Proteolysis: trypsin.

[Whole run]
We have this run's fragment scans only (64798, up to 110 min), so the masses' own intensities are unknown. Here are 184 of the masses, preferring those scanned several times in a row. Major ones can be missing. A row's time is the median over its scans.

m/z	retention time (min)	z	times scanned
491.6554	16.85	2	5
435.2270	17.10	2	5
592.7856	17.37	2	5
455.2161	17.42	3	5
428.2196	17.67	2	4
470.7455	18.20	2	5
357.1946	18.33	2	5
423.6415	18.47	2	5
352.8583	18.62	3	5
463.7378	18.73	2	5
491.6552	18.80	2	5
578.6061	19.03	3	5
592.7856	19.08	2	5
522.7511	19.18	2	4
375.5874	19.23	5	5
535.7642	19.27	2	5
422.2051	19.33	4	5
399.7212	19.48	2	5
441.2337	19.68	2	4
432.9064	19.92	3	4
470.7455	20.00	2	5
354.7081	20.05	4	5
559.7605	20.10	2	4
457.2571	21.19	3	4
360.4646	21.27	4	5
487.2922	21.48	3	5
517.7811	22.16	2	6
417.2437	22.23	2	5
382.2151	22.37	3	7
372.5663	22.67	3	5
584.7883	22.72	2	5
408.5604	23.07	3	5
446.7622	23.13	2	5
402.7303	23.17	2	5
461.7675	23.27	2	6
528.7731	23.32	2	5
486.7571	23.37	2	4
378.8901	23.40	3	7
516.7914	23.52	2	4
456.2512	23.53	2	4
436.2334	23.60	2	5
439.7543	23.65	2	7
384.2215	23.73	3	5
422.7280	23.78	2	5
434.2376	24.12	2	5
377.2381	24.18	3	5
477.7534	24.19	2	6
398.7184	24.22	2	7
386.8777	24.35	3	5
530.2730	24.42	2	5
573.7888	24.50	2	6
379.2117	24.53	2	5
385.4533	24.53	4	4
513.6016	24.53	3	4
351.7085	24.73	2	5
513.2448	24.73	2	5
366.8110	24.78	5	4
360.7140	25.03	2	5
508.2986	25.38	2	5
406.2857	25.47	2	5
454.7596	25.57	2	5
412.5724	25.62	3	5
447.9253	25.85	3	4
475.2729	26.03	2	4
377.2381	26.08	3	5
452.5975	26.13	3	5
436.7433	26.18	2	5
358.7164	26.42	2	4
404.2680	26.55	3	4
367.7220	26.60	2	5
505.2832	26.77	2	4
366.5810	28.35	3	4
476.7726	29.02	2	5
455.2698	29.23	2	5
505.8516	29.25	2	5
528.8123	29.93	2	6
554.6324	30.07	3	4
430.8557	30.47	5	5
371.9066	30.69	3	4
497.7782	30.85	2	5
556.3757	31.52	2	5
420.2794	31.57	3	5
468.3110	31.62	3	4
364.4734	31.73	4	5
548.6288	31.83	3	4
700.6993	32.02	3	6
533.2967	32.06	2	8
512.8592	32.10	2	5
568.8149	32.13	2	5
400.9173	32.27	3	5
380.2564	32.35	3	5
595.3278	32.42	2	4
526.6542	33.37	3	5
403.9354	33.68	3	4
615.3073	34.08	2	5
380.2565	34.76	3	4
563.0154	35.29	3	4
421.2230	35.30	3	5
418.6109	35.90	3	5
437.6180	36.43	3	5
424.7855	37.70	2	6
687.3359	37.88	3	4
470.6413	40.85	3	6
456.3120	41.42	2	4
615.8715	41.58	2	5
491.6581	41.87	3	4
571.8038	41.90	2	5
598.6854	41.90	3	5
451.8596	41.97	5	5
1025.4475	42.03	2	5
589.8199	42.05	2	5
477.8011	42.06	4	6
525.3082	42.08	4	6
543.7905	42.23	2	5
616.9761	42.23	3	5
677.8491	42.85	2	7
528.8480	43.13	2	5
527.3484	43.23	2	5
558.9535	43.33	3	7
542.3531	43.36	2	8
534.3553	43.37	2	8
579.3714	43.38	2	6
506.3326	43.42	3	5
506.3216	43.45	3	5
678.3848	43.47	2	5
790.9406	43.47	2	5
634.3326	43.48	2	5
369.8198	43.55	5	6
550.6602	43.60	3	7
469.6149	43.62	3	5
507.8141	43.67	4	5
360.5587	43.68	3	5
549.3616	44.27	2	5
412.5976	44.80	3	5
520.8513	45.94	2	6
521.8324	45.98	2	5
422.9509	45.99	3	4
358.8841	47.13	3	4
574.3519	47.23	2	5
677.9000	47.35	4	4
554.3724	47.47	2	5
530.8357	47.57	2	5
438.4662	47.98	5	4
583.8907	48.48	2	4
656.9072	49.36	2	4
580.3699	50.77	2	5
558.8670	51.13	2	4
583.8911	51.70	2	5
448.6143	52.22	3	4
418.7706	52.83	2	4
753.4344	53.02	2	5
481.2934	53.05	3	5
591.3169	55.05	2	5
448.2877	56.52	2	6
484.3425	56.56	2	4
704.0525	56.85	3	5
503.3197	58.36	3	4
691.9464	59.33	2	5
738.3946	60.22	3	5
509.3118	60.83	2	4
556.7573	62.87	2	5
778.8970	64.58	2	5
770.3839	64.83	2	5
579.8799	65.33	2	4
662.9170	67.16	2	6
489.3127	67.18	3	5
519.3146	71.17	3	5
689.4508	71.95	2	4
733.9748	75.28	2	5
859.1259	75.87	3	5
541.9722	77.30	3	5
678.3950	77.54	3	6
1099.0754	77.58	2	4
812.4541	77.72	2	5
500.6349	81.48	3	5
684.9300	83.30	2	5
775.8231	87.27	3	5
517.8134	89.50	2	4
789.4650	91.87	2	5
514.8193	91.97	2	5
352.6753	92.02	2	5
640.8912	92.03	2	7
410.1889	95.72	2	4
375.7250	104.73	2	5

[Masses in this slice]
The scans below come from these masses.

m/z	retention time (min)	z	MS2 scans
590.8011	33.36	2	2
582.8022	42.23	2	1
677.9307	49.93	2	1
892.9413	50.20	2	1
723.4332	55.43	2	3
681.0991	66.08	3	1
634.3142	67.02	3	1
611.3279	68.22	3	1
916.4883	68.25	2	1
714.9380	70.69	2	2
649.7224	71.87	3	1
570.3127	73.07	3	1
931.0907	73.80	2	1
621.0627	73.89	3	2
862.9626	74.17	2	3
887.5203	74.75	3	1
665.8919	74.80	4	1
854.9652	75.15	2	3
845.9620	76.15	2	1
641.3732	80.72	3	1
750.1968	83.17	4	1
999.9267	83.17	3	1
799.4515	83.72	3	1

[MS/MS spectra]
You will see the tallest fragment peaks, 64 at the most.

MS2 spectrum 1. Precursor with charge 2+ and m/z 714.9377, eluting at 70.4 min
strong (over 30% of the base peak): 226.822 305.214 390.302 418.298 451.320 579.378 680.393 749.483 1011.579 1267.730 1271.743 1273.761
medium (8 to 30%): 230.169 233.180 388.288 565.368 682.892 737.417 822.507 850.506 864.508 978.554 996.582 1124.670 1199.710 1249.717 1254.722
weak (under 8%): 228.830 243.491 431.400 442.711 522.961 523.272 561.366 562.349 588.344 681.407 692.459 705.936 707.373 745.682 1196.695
Fragment assignments: 305.214 [cleaved tag] | 390.302 [a(1)] | 418.298 [b(1)] | 451.320 [y(1)] | 561.366 [y(2)-H2O] | 562.349 [y(2)-NH3] | 565.368 [b(2)] | 579.378 [y(2)] | 680.393 [b(3)] | 692.459 [y(3)] | 705.936 [parent-H2O²⁺] | 737.417 [b(4)] | 749.483 [y(4)] | 822.507 [a(5)] | 850.506 [b(5)] | 864.508 [y(5)] | 978.554 [b(6)] | 1011.579 [y(6)]
Assignment: [TMTpro]-IFN[Deamidated]GIQK[TMTpro] - near certain, 99%

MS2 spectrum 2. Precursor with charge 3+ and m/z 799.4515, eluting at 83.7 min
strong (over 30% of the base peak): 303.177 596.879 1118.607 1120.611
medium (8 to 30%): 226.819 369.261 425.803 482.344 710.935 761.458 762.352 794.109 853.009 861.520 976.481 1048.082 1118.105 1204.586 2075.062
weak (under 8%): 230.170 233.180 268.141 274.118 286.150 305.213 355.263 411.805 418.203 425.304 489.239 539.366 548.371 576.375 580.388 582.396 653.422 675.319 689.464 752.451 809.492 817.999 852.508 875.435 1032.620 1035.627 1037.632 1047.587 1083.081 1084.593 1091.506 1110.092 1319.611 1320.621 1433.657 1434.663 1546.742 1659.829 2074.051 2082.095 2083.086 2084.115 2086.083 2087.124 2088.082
Fragment assignments: 274.118 [int SW] | 286.150 [y(2)-NH3] | 303.177 [y(2)] | 305.213 [cleaved tag] | 369.261 [b(1)²⁺] | 418.203 [y(3)] | 425.803 [b(2)²⁺] | 482.344 [b(3)²⁺] | 489.239 [y(4)] | 539.366 [b(4)²⁺] | 596.879 [b(5)²⁺] | 653.422 [b(6)²⁺] | 675.319 [y(5)] | 710.935 [b(7)²⁺] | 752.451 [b(8)-H2O²⁺] | 761.458 [b(8)²⁺] | 762.352 [y(6)] | 809.492 [b(9)-NH3²⁺] | 817.999 [b(9)²⁺] | 852.508 [b(10)-H2O²⁺] | 853.009 [b(10)-NH3²⁺] | 861.520 [b(10)²⁺] | 875.435 [y(7)] | 976.481 [y(8)] | 1047.587 [b(13)²⁺] | 1048.082 [b(13)²⁺+i] | 1091.506 [y(9)] | 1204.586 [y(10)] | 1319.611 [y(11)] | 1320.621 [y(11)+i] | 1433.657 [y(12)] | 1434.663 [y(12)+i] | 1546.742 [y(13)] | 1659.829 [y(14)]
Assignment: [TMTpro]-K[TMTpro]LLNDLDTLSWADQR - near certain, 99%

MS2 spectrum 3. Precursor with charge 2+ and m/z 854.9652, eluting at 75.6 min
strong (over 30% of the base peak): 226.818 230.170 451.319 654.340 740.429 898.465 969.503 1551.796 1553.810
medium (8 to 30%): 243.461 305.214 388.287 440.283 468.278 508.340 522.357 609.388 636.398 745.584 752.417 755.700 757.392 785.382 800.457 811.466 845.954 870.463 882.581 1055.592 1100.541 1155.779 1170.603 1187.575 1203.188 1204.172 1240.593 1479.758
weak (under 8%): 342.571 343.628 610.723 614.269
Fragment assignments: 305.214 [cleaved tag] | 440.283 [a(1)] | 451.319 [y(1)] | 468.278 [b(1)] | 522.357 [y(2)] | 609.388 [y(3)] | 654.340 [b(3)] | 740.429 [y(4)] | 757.392 [a(4)] | 785.382 [b(4)] | 811.466 [y(5)] | 845.954 [parent-H2O²⁺] | 898.465 [b(5)] | 969.503 [b(6)] | 1055.592 [y(7)] | 1100.541 [b(7)] | 1187.575 [b(8)] | 1240.593 [b(9)-H2O]
Assignment: [TMTpro]-YADMLAMSAK[TMTpro] - near certain, 99%

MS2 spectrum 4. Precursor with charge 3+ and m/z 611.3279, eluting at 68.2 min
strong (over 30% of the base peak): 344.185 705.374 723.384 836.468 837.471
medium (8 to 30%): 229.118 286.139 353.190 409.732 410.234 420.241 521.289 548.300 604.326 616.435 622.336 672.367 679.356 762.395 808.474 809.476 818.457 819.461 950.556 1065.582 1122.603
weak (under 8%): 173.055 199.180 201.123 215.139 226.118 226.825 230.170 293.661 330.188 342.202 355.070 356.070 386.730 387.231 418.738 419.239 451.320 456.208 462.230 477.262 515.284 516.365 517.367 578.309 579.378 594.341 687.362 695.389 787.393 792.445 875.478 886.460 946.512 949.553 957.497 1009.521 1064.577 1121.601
Fragment assignments: 462.230 [y(4)] | 477.262 [b(2)] | 548.300 [b(3)] | 672.367 [y(6)] | 762.395 [b(5)] | 787.393 [y(7)] | 875.478 [b(6)] | 886.460 [y(8)] | 946.512 [b(7)] | 957.497 [y(9)]
Assignment: [TMTpro]-GDAVDIAVDPIEGTR - very likely, 90%

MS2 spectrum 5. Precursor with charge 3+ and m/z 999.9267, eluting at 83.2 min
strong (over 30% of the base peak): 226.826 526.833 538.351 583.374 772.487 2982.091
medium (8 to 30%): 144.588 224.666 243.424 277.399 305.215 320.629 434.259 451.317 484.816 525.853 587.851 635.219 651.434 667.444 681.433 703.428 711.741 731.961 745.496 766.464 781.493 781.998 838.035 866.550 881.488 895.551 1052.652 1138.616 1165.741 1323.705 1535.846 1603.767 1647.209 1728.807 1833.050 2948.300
Fragment assignments: 305.215 [cleaved tag] | 434.259 [b(1)] | 451.317 [y(1)] | 526.833 [b(4)²⁺] | 538.351 [y(2)] | 583.374 [b(5)²⁺] | 651.434 [y(3)] | 681.433 [b(7)²⁺] | 731.961 [b(8)²⁺] | 766.464 [y(4)] | 772.487 [b(9)-H2O²⁺] | 781.493 [b(9)²⁺] | 781.998 [b(9)²⁺+i] | 838.035 [b(10)²⁺] | 866.550 [b(11)²⁺] | 881.488 [y(5)] | 1052.652 [b(4)] | 1138.616 [y(8)] | 1165.741 [b(5)] | 1323.705 [y(11)] | 1535.846 [y(13)]
Assignment: [TMTpro]-ESVK[TMTpro]IPVTVLGGAGSLDDISK[TMTpro] - near certain, 99%

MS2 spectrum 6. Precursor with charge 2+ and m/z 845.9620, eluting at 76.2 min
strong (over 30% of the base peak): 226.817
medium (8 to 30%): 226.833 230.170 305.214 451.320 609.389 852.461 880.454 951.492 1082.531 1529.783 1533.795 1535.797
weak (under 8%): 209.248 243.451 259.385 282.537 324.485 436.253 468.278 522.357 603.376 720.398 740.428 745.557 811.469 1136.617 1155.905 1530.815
Against scan 3, the neutral mass is about 18.01 Da lighter. The peaks in common include that scan's b(1), y(1), y(2), y(3), y(4) and y(5). Moved by the same mass: scan 3's b(5) to 880.454, b(6) to 951.492, b(7) to 1082.531.
Fragment assignments: 305.214 [cleaved tag] | 451.320 [y(1)] | 468.278 [b(1)] | 522.357 [y(2)] | 609.389 [y(3)] | 740.428 [y(4)] | 811.469 [y(5)] | 852.461 [a(5)] | 880.454 [b(5)] | 951.492 [b(6)] | 1082.531 [b(7)]
Assignment: [TMTpro]-YAD[Dehydrated]MLAMSAK[TMTpro] - very likely, 85%

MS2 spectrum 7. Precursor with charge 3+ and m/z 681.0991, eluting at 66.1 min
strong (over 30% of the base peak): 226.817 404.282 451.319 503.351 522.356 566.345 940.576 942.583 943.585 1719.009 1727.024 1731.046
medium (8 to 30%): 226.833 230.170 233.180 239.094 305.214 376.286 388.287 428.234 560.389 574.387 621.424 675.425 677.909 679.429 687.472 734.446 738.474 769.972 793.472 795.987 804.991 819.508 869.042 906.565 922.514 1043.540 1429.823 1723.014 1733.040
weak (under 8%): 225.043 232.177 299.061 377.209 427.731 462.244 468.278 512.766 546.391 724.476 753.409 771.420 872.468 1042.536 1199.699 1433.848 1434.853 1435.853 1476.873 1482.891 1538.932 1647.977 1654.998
Fragment assignments: 305.214 [cleaved tag] | 376.286 [a(1)] | 404.282 [b(1)] | 451.319 [y(1)] | 503.351 [b(2)] | 546.391 [a(3)] | 560.389 [b(5)²⁺] | 566.345 [y(2)] | 574.387 [b(3)] | 675.425 [parent-NH3³⁺] | 677.909 [y(6)²⁺] | 679.429 [y(3)] | 687.472 [b(4)] | 734.446 [y(7)²⁺] | 738.474 [b(8)²⁺] | 769.972 [y(8)²⁺] | 793.472 [y(4)] | 795.987 [b(9)²⁺] | 819.508 [y(9)²⁺] | 922.514 [y(5)] | 1538.932 [y(8)]
Assignment: [TMTpro]-VVALK[TMTpro]ENIDK[TMTpro] - near certain, 99%

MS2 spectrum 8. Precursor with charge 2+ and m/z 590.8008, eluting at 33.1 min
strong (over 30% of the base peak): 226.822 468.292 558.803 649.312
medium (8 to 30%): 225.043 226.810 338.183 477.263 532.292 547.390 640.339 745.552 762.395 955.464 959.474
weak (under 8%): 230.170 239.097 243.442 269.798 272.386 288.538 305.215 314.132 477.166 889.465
Fragment assignments: 305.215 [cleaved tag] | 468.292 [y(4)-CH4SO] | 477.263 [b(2)] | 532.292 [y(4)] | 558.803 [parent-CH4SO²⁺] | 640.339 [y(6)-CH4SO] | 649.312 [b(4)] | 762.395 [b(5)]
Assignment: [TMTpro]-GDGDIPM[Oxidation]R - very likely, 90%

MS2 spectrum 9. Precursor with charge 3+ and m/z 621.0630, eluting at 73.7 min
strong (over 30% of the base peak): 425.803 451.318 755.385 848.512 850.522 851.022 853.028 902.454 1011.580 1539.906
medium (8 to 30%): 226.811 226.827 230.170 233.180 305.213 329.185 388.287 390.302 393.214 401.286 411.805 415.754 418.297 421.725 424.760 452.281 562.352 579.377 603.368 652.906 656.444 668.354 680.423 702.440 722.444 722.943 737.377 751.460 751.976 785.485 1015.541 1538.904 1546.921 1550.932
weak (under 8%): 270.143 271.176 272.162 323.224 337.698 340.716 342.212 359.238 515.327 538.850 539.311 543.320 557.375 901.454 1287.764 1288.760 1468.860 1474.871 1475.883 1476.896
Fragment assignments: 271.176 [y(2)-NH3] | 305.213 [cleaved tag] | 342.212 [y(3)-NH3] | 359.238 [y(3)] | 390.302 [a(1)] | 418.297 [b(1)] | 425.803 [b(2)²⁺] | 538.850 [b(4)²⁺] | 557.375 [y(5)] | 603.368 [b(5)²⁺] | 652.906 [b(6)²⁺] | 656.444 [y(6)] | 702.440 [b(7)²⁺] | 722.444 [y(10)²⁺] | 722.943 [y(10)²⁺+i] | 751.976 [b(8)²⁺] | 785.485 [y(7)] | 1011.580 [y(9)]
Assignment: [TMTpro]-LK[TMTpro]PEEVVVALR - near certain, 99%

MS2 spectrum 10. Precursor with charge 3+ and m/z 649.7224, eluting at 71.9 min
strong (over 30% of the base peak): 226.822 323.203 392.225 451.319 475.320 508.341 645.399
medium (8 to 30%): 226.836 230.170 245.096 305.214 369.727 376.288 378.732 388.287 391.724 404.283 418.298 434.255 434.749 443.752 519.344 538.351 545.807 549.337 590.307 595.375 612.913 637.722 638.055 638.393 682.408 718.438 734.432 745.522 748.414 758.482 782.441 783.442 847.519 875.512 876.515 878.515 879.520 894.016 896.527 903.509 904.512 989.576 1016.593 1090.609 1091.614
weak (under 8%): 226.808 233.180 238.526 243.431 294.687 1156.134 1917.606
Fragment assignments: 305.214 [cleaved tag] | 323.203 [y(3)²⁺] | 418.298 [b(1)] | 451.319 [y(1)] | 508.341 [y(2)] | 519.344 [b(2)] | 645.399 [y(3)] | 734.432 [b(4)] | 758.482 [y(4)] | 847.519 [b(5)] | 1090.609 [b(7)] | 1091.614 [b(7)+i]
Assignment: [TMTpro]-LTSQLNEVIHGK[TMTpro] - near certain, 99%

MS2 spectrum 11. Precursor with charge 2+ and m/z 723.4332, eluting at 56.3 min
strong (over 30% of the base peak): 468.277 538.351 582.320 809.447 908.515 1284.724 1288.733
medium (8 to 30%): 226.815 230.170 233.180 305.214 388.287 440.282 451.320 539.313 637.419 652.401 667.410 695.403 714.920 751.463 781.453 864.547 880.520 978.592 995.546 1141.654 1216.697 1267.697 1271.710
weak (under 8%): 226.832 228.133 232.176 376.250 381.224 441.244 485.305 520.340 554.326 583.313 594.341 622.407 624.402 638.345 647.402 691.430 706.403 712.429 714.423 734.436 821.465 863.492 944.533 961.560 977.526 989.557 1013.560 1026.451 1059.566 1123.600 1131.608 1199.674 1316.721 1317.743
Fragment assignments: 228.133 [int NL] | 305.214 [cleaved tag] | 440.282 [a(1)] | 441.244 [int NLNV] | 451.320 [y(1)] | 468.277 [b(1)] | 520.340 [y(2)-H2O] | 538.351 [y(2)] | 554.326 [a(2)] | 582.320 [b(2)] | 637.419 [y(3)] | 667.410 [a(3)] | 695.403 [b(3)] | 714.423 [parent-H2O²⁺] | 714.920 [parent-NH3²⁺] | 734.436 [y(4)-NH3] | 751.463 [y(4)] | 781.453 [a(4)] | 809.447 [b(4)] | 864.547 [y(5)] | 880.520 [a(5)] | 908.515 [b(5)] | 961.560 [y(6)-NH3] | 978.592 [y(6)] | 995.546 [b(6)]
Assignment: [TMTpro]-YNLNVSK[TMTpro] - near certain, 99%

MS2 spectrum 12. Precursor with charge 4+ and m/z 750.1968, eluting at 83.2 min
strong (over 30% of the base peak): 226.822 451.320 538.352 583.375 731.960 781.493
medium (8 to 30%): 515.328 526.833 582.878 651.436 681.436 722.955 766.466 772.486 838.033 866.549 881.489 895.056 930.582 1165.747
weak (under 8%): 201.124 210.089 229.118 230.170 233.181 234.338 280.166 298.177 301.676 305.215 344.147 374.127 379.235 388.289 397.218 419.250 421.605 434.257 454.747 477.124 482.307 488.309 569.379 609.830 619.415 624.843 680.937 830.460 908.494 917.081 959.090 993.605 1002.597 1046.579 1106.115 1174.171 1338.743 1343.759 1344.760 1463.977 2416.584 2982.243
Same neutral mass as scan 5, in a different charge state and at about the same time. Shared peaks include that scan's b(9)²⁺, b(10)²⁺, b(11)²⁺, y(1), y(2), y(3), y(4) and y(5).
Fragment assignments: 201.124 [int VT] | 229.118 [int LD] | 280.166 [int PVT-H2O] | 298.177 [int PVT] | 305.215 [cleaved tag] | 344.147 [int LDD] | 434.257 [b(1)] | 451.320 [y(1)] | 526.833 [b(4)²⁺] | 538.352 [y(2)] | 583.375 [b(5)²⁺] | 624.843 [y(10)-H2O²⁺] | 651.436 [y(3)] | 681.436 [b(7)²⁺] | 722.955 [b(8)-H2O²⁺] | 731.960 [b(8)²⁺] | 766.466 [y(4)] | 772.486 [b(9)-H2O²⁺] | 781.493 [b(9)²⁺] | 838.033 [b(10)²⁺] | 866.549 [b(11)²⁺] | 881.489 [y(5)] | 895.056 [b(12)²⁺] | 930.582 [b(13)²⁺] | 959.090 [b(14)²⁺] | 993.605 [b(15)-H2O²⁺] | 1002.597 [b(15)²⁺] | 1165.747 [b(5)] | 1174.171 [b(18)²⁺]
Assignment: [TMTpro]-ESVK[TMTpro]IPVTVLGGAGSLDDISK[TMTpro] - near certain, 99%

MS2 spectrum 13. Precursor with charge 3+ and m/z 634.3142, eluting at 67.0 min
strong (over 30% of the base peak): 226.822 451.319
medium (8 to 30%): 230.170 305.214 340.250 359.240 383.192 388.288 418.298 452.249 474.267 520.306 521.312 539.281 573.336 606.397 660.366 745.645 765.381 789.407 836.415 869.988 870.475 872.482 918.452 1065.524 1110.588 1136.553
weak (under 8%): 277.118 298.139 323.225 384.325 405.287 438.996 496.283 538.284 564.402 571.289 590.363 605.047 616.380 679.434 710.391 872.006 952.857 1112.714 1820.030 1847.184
Fragment assignments: 298.139 [int PEA] | 305.214 [cleaved tag] | 359.240 [y(3)] | 452.249 [b(1)] | 474.267 [y(4)] | 539.281 [b(2)] | 573.336 [y(5)] | 660.366 [y(6)] | 765.381 [b(4)] | 789.407 [y(7)] | 836.415 [b(5)] | 918.452 [y(8)] | 1065.524 [y(9)] | 1136.553 [y(10)]
Assignment: [TMTpro]-M[Oxidation]SPEAFEESVDAIR - near certain, 99%

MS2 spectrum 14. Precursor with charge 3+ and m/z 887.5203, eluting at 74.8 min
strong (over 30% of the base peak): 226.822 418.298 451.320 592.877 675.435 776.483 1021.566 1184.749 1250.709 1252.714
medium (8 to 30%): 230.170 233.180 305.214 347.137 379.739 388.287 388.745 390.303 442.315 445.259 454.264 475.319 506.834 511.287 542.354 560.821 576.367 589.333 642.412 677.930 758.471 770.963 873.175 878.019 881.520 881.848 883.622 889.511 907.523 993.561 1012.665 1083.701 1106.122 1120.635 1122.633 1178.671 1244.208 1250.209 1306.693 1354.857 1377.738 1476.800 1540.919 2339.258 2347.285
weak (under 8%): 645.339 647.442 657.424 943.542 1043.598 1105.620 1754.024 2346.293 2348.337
Fragment assignments: 305.214 [cleaved tag] | 347.137 [int TMN] | 390.303 [a(1)] | 418.298 [b(1)] | 442.315 [y(2)²⁺] | 451.320 [y(1)] | 475.319 [b(2)] | 506.834 [y(3)²⁺] | 542.354 [y(4)²⁺] | 576.367 [b(3)] | 592.877 [y(5)²⁺] | 642.412 [y(6)²⁺] | 647.442 [a(4)] | 657.424 [b(4)-H2O] | 675.435 [b(4)] | 677.930 [y(7)²⁺] | 758.471 [b(5)-H2O] | 770.963 [y(9)²⁺] | 776.483 [b(5)] | 881.520 [parent-H2O³⁺] | 881.848 [parent-NH3³⁺] | 883.622 [y(2)] | 889.511 [b(6)-H2O] | 907.523 [b(6)] | 993.561 [y(13)²⁺] | 1012.665 [y(3)] | 1021.566 [b(7)] | 1083.701 [y(4)] | 1105.620 [b(16)²⁺] | 1106.122 [b(16)²⁺+i] | 1120.635 [b(8)] | 1184.749 [y(5)] | 1306.693 [b(10)] | 1354.857 [y(7)] | 1377.738 [b(11)] | 1476.800 [b(12)] | 1540.919 [y(9)] | 1754.024 [y(11)]
Assignment: [TMTpro]-IGTVTMNVGEAVTAEK[TMTpro]K[TMTpro] - near certain, 99%

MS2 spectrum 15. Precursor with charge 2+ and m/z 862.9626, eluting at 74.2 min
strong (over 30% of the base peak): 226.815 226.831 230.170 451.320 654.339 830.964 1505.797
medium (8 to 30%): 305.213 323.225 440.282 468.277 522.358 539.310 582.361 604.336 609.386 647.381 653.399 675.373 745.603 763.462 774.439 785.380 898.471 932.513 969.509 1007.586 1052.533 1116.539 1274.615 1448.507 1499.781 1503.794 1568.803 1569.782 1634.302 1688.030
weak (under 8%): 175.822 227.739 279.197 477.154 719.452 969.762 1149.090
Compared with scan 3, the neutral mass is about 15.99 Da heavier. Recurring here: that scan's b(1), b(3), b(4), b(5), b(6), y(1), y(2) and y(3). Shifted by that mass: scan 3's b(7) to 1116.539.
Fragment assignments: 305.213 [cleaved tag] | 440.282 [a(1)] | 451.320 [y(1)] | 468.277 [b(1)] | 522.358 [y(2)] | 539.310 [b(2)] | 609.386 [y(3)] | 654.339 [b(3)] | 763.462 [y(5)-CH4SO] | 785.380 [b(4)] | 830.964 [parent-CH4SO²⁺] | 898.471 [b(5)] | 969.509 [b(6)] | 1007.586 [y(7)-CH4SO] | 1052.533 [b(7)-CH4SO] | 1116.539 [b(7)] | 1274.615 [b(9)]
Assignment: [TMTpro]-YADMLAM[Oxidation]SAK[TMTpro] - near certain, 99%

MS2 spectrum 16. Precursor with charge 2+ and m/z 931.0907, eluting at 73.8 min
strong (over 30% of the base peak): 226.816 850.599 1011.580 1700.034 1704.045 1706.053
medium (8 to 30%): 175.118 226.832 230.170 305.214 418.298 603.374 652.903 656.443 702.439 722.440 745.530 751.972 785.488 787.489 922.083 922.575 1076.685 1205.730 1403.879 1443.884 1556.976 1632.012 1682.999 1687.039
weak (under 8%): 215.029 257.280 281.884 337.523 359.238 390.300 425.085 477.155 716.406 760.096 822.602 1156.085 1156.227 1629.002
The same neutral mass as scan 9, in a different charge state and at about the same time. The peaks in common include that scan's b(6)²⁺, b(7)²⁺, b(8)²⁺, y(3), y(6), y(7), y(9) and y(10)²⁺.
Fragment assignments: 175.118 [y(1)] | 305.214 [cleaved tag] | 359.238 [y(3)] | 390.300 [a(1)] | 418.298 [b(1)] | 603.374 [b(5)²⁺] | 652.903 [b(6)²⁺] | 656.443 [y(6)] | 702.439 [b(7)²⁺] | 722.440 [y(10)²⁺] | 751.972 [b(8)²⁺] | 785.488 [y(7)] | 787.489 [b(9)²⁺] | 822.602 [a(2)] | 850.599 [b(2)] | 922.083 [parent-H2O²⁺] | 922.575 [parent-NH3²⁺] | 1011.580 [y(9)] | 1076.685 [b(4)] | 1205.730 [b(5)] | 1403.879 [b(7)] | 1443.884 [y(10)] | 1556.976 [b(9)-NH3] | 1687.039 [b(10)]
Assignment: [TMTpro]-LK[TMTpro]PEEVVVALR - near certain, 99%

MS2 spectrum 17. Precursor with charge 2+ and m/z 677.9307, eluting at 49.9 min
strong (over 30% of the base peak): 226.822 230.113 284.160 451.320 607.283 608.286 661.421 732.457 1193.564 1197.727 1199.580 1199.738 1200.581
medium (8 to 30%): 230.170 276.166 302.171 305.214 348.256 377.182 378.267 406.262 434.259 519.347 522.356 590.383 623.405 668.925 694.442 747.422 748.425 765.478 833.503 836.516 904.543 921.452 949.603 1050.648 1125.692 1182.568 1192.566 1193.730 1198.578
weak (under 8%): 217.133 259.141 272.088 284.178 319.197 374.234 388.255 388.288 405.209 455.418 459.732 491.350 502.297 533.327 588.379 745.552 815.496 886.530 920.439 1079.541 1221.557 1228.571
Fragment assignments: 305.214 [cleaved tag] | 374.234 [y(5)-H2O²⁺] | 378.267 [a(1)] | 406.262 [b(1)] | 451.320 [y(1)] | 491.350 [a(2)] | 519.347 [b(2)] | 522.356 [y(2)] | 590.383 [b(3)] | 623.405 [y(3)] | 661.421 [b(4)] | 668.925 [parent-H2O²⁺] | 694.442 [y(4)] | 732.457 [b(5)] | 765.478 [y(5)] | 815.496 [b(6)-H2O] | 833.503 [b(6)] | 836.516 [y(6)] | 886.530 [b(7)-H2O] | 904.543 [b(7)] | 949.603 [y(7)]
Assignment: [TMTpro]-TLAAATAK[TMTpro] - near certain, 99%

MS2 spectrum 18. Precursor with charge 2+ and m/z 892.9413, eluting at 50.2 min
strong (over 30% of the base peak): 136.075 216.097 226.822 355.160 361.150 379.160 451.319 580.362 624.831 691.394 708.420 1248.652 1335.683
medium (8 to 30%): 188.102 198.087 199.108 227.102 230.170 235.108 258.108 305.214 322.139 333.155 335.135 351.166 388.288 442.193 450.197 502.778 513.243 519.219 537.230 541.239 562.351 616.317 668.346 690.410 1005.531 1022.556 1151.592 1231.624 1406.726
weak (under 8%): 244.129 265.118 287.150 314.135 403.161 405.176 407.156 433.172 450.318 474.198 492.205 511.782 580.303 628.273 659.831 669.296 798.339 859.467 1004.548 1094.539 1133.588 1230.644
Fragment assignments: 136.075 [imm(Y)] | 188.102 [a(2)] | 198.087 [b(2)-H2O] | 199.108 [int PE-CO] | 216.097 [b(2)] | 227.102 [int PE] | 235.108 [int YA] | 258.108 [int EQ] | 265.118 [int TY] | 305.214 [cleaved tag] | 314.135 [int SPE] | 322.139 [int YAS] | 351.166 [a(3)] | 355.160 [int PEQ] | 361.150 [b(3)-H2O] | 379.160 [b(3)] | 433.172 [b(4)-NH3] | 442.193 [int SPEQ] | 450.197 [b(4)] | 451.319 [y(1)] | 519.219 [b(5)-H2O] | 537.230 [b(5)] | 541.239 [int PEQW] | 562.351 [y(2)-H2O] | 580.362 [y(2)] | 616.317 [y(7)-NH3²⁺] | 624.831 [y(7)²⁺] | 659.831 [y(8)-NH3²⁺] | 668.346 [y(8)²⁺] | 669.296 [int PEQWQ] | 690.410 [y(3)-H2O] | 691.394 [y(3)-NH3] | 708.420 [y(3)] | 798.339 [int PEQWQE] | 1004.548 [y(5)-H2O] | 1005.531 [y(5)-NH3] | 1022.556 [y(5)] | 1133.588 [y(6)-H2O] | 1151.592 [y(6)] | 1230.644 [y(7)-H2O] | 1231.624 [y(7)-NH3] | 1248.652 [y(7)] | 1335.683 [y(8)] | 1406.726 [y(9)]
Assignment: NTYASPEQWQEK[TMTpro] - near certain, 99%

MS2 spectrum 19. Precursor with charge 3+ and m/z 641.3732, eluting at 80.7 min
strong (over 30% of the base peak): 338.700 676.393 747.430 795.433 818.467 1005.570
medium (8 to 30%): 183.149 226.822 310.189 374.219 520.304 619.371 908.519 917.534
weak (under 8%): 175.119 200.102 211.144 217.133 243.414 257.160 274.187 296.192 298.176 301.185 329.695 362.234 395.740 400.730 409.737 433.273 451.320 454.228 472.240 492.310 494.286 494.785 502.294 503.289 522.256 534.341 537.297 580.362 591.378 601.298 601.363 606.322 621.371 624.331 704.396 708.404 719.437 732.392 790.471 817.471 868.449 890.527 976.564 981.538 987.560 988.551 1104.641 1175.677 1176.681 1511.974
Fragment assignments: 175.119 [y(1)] | 183.149 [int PL-CO] | 200.102 [int GAA] | 211.144 [int PL] | 257.160 [y(2)-NH3] | 274.187 [y(2)] | 298.176 [int PLS] | 362.234 [b(1)] | 433.273 [b(2)] | 472.240 [int PLSSS] | 492.310 [a(3)] | 494.286 [y(9)-H2O²⁺] | 502.294 [b(3)-H2O] | 503.289 [y(9)²⁺] | 520.304 [b(3)] | 534.341 [y(4)] | 591.378 [a(4)] | 601.363 [b(4)-H2O] | 619.371 [b(4)] | 621.371 [y(5)] | 676.393 [b(5)] | 708.404 [y(6)] | 719.437 [a(6)] | 747.430 [b(6)] | 790.471 [a(7)] | 795.433 [y(7)] | 818.467 [b(7)] | 908.519 [y(8)] | 917.534 [b(8)] | 987.560 [y(9)-H2O] | 988.551 [y(9)-NH3] | 1005.570 [y(9)] | 1104.641 [y(10)] | 1175.677 [y(11)] | 1176.681 [y(11)+i]
Assignment: [TMTpro]-GASVGAAVPLSSSFLVR - near certain, 99%

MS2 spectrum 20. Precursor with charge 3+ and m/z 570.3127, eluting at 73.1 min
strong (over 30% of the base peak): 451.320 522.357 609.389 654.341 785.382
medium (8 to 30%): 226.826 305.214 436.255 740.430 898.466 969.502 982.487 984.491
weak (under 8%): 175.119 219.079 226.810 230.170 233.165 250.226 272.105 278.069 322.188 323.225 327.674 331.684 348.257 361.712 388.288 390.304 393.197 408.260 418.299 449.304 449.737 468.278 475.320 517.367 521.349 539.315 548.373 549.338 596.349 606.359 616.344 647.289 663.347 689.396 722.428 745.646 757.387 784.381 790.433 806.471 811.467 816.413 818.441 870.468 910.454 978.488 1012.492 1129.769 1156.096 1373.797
The same neutral mass as scan 3, in a different charge state, but 2 min earlier. Shared peaks include that scan's b(4), b(5), b(6), y(1), y(2), y(3), y(4) and y(5).
Fragment assignments: 219.079 [int MS] | 305.214 [cleaved tag] | 361.712 [y(4)-H2O²⁺] | 451.320 [y(1)] | 468.278 [b(1)] | 522.357 [y(2)] | 539.315 [b(2)] | 609.389 [y(3)] | 654.341 [b(3)] | 740.430 [y(4)] | 757.387 [a(4)] | 785.382 [b(4)] | 811.467 [y(5)] | 870.468 [a(5)] | 898.466 [b(5)] | 969.502 [b(6)]
Assignment: [TMTpro]-YADMLAMSAK[TMTpro] - near certain, 99%

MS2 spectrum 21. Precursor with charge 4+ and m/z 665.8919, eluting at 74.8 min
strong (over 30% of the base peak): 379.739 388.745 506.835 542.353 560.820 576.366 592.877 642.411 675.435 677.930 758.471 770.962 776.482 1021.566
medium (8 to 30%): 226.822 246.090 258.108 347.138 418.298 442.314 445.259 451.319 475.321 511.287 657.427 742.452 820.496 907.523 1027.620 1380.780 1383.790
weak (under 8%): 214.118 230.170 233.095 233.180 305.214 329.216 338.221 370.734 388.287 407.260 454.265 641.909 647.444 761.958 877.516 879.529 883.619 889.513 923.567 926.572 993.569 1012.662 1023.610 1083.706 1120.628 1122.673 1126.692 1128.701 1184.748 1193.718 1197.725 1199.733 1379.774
The same neutral mass as scan 14, at another charge and at about the same time. Shared peaks include scan 14's y(4), y(4)²⁺, y(5), y(5)²⁺, y(6)²⁺, y(7)²⁺, y(9)²⁺ and y(13)²⁺.
Fragment assignments: 214.118 [int NV] | 233.095 [int TM] | 246.090 [int MN] | 258.108 [int GEA] | 305.214 [cleaved tag] | 347.138 [int TMN] | 418.298 [b(1)] | 442.314 [y(2)²⁺] | 451.319 [y(1)] | 475.321 [b(2)] | 506.835 [y(3)²⁺] | 542.353 [y(4)²⁺] | 576.366 [b(3)] | 592.877 [y(5)²⁺] | 642.411 [y(6)²⁺] | 647.444 [a(4)] | 657.427 [b(4)-H2O] | 675.435 [b(4)] | 677.930 [y(7)²⁺] | 742.452 [y(8)²⁺] | 758.471 [b(5)-H2O] | 761.958 [y(9)-H2O²⁺] | 770.962 [y(9)²⁺] | 776.482 [b(5)] | 820.496 [y(10)²⁺] | 877.516 [y(11)²⁺] | 879.529 [a(6)] | 883.619 [y(2)] | 889.513 [b(6)-H2O] | 907.523 [b(6)] | 993.569 [y(13)²⁺] | 1012.662 [y(3)] | 1021.566 [b(7)] | 1083.706 [y(4)] | 1120.628 [b(8)] | 1184.748 [y(5)]
Assignment: [TMTpro]-IGTVTMNVGEAVTAEK[TMTpro]K[TMTpro] - near certain, 99%

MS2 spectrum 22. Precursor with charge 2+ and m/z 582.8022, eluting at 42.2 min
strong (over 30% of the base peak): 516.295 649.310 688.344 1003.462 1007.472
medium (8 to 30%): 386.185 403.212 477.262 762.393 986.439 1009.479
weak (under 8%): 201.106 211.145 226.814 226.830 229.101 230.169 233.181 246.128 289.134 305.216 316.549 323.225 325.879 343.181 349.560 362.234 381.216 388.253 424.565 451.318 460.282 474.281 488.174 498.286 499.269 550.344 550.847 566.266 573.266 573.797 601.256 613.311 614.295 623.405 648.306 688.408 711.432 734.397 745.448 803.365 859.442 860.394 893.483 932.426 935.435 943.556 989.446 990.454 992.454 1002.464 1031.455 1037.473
Relative to scan 8, the neutral mass is about 16.00 Da lighter. The peaks in common include scan 8's b(2), b(4) and b(5). Moved by the same mass: that scan's y(4) to 516.295.
Fragment assignments: 201.106 [int PM-CO] | 211.145 [int IP] | 229.101 [int PM] | 289.134 [y(2)-NH3] | 305.216 [cleaved tag] | 362.234 [b(1)] | 386.185 [y(3)-NH3] | 403.212 [y(3)] | 477.262 [b(2)] | 498.286 [y(4)-H2O] | 499.269 [y(4)-NH3] | 516.295 [y(4)] | 573.797 [parent-H2O²⁺] | 613.311 [y(5)-H2O] | 614.295 [y(5)-NH3] | 649.310 [b(4)] | 688.344 [y(6)] | 734.397 [a(5)] | 762.393 [b(5)] | 803.365 [y(7)] | 859.442 [b(6)]
Assignment: [TMTpro]-GDGDIPMR - very likely, 95%

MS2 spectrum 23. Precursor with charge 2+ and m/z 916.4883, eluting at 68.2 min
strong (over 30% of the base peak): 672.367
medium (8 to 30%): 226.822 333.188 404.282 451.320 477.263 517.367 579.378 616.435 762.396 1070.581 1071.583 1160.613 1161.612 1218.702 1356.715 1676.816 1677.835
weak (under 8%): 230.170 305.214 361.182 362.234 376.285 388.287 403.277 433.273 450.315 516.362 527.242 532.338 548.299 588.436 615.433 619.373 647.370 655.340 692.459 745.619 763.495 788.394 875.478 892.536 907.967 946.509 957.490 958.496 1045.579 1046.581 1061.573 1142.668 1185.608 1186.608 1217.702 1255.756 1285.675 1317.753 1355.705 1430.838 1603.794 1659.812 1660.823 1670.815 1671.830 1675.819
The same neutral mass as scan 4, at another charge and at about the same time. The peaks in common include scan 4's b(2), b(3), b(5), b(6), b(7), y(6) and y(9).
Fragment assignments: 305.214 [cleaved tag] | 333.188 [y(3)] | 362.234 [b(1)] | 477.263 [b(2)] | 548.299 [b(3)] | 619.373 [a(4)] | 647.370 [b(4)] | 655.340 [y(6)-NH3] | 672.367 [y(6)] | 762.396 [b(5)] | 875.478 [b(6)] | 907.967 [parent-NH3²⁺] | 946.509 [b(7)] | 957.490 [y(9)] | 1045.579 [b(8)] | 1046.581 [b(8)+i] | 1070.581 [y(10)] | 1071.583 [y(10)+i] | 1160.613 [b(9)] | 1161.612 [b(9)+i] | 1185.608 [y(11)] | 1186.608 [y(11)+i] | 1355.705 [y(13)]
Assignment: [TMTpro]-GDAVDIAVDPIEGTR - near certain, 99%

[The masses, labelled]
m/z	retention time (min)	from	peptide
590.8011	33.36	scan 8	[TMTpro]-GDGDIPM[Oxidation]R
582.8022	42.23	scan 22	[TMTpro]-GDGDIPMR
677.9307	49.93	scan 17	[TMTpro]-TLAAATAK[TMTpro]
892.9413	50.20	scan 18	NTYASPEQWQEK[TMTpro]
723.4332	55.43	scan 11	[TMTpro]-YNLNVSK[TMTpro]
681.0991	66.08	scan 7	[TMTpro]-VVALK[TMTpro]ENIDK[TMTpro]
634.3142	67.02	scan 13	[TMTpro]-M[Oxidation]SPEAFEESVDAIR
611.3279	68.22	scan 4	[TMTpro]-GDAVDIAVDPIEGTR
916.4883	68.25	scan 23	[TMTpro]-GDAVDIAVDPIEGTR
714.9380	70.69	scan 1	[TMTpro]-IFN[Deamidated]GIQK[TMTpro]
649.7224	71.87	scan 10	[TMTpro]-LTSQLNEVIHGK[TMTpro]
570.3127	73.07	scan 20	[TMTpro]-YADMLAMSAK[TMTpro]
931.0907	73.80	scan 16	[TMTpro]-LK[TMTpro]PEEVVVALR
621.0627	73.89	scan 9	[TMTpro]-LK[TMTpro]PEEVVVALR
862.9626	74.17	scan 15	[TMTpro]-YADMLAM[Oxidation]SAK[TMTpro]
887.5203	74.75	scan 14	[TMTpro]-IGTVTMNVGEAVTAEK[TMTpro]K[TMTpro]
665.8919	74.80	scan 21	[TMTpro]-IGTVTMNVGEAVTAEK[TMTpro]K[TMTpro]
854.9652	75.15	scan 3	[TMTpro]-YADMLAMSAK[TMTpro]
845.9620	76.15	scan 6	[TMTpro]-YAD[Dehydrated]MLAMSAK[TMTpro]
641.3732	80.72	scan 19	[TMTpro]-GASVGAAVPLSSSFLVR
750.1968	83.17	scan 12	[TMTpro]-ESVK[TMTpro]IPVTVLGGAGSLDDISK[TMTpro]
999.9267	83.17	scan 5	[TMTpro]-ESVK[TMTpro]IPVTVLGGAGSLDDISK[TMTpro]
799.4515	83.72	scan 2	[TMTpro]-K[TMTpro]LLNDLDTLSWADQR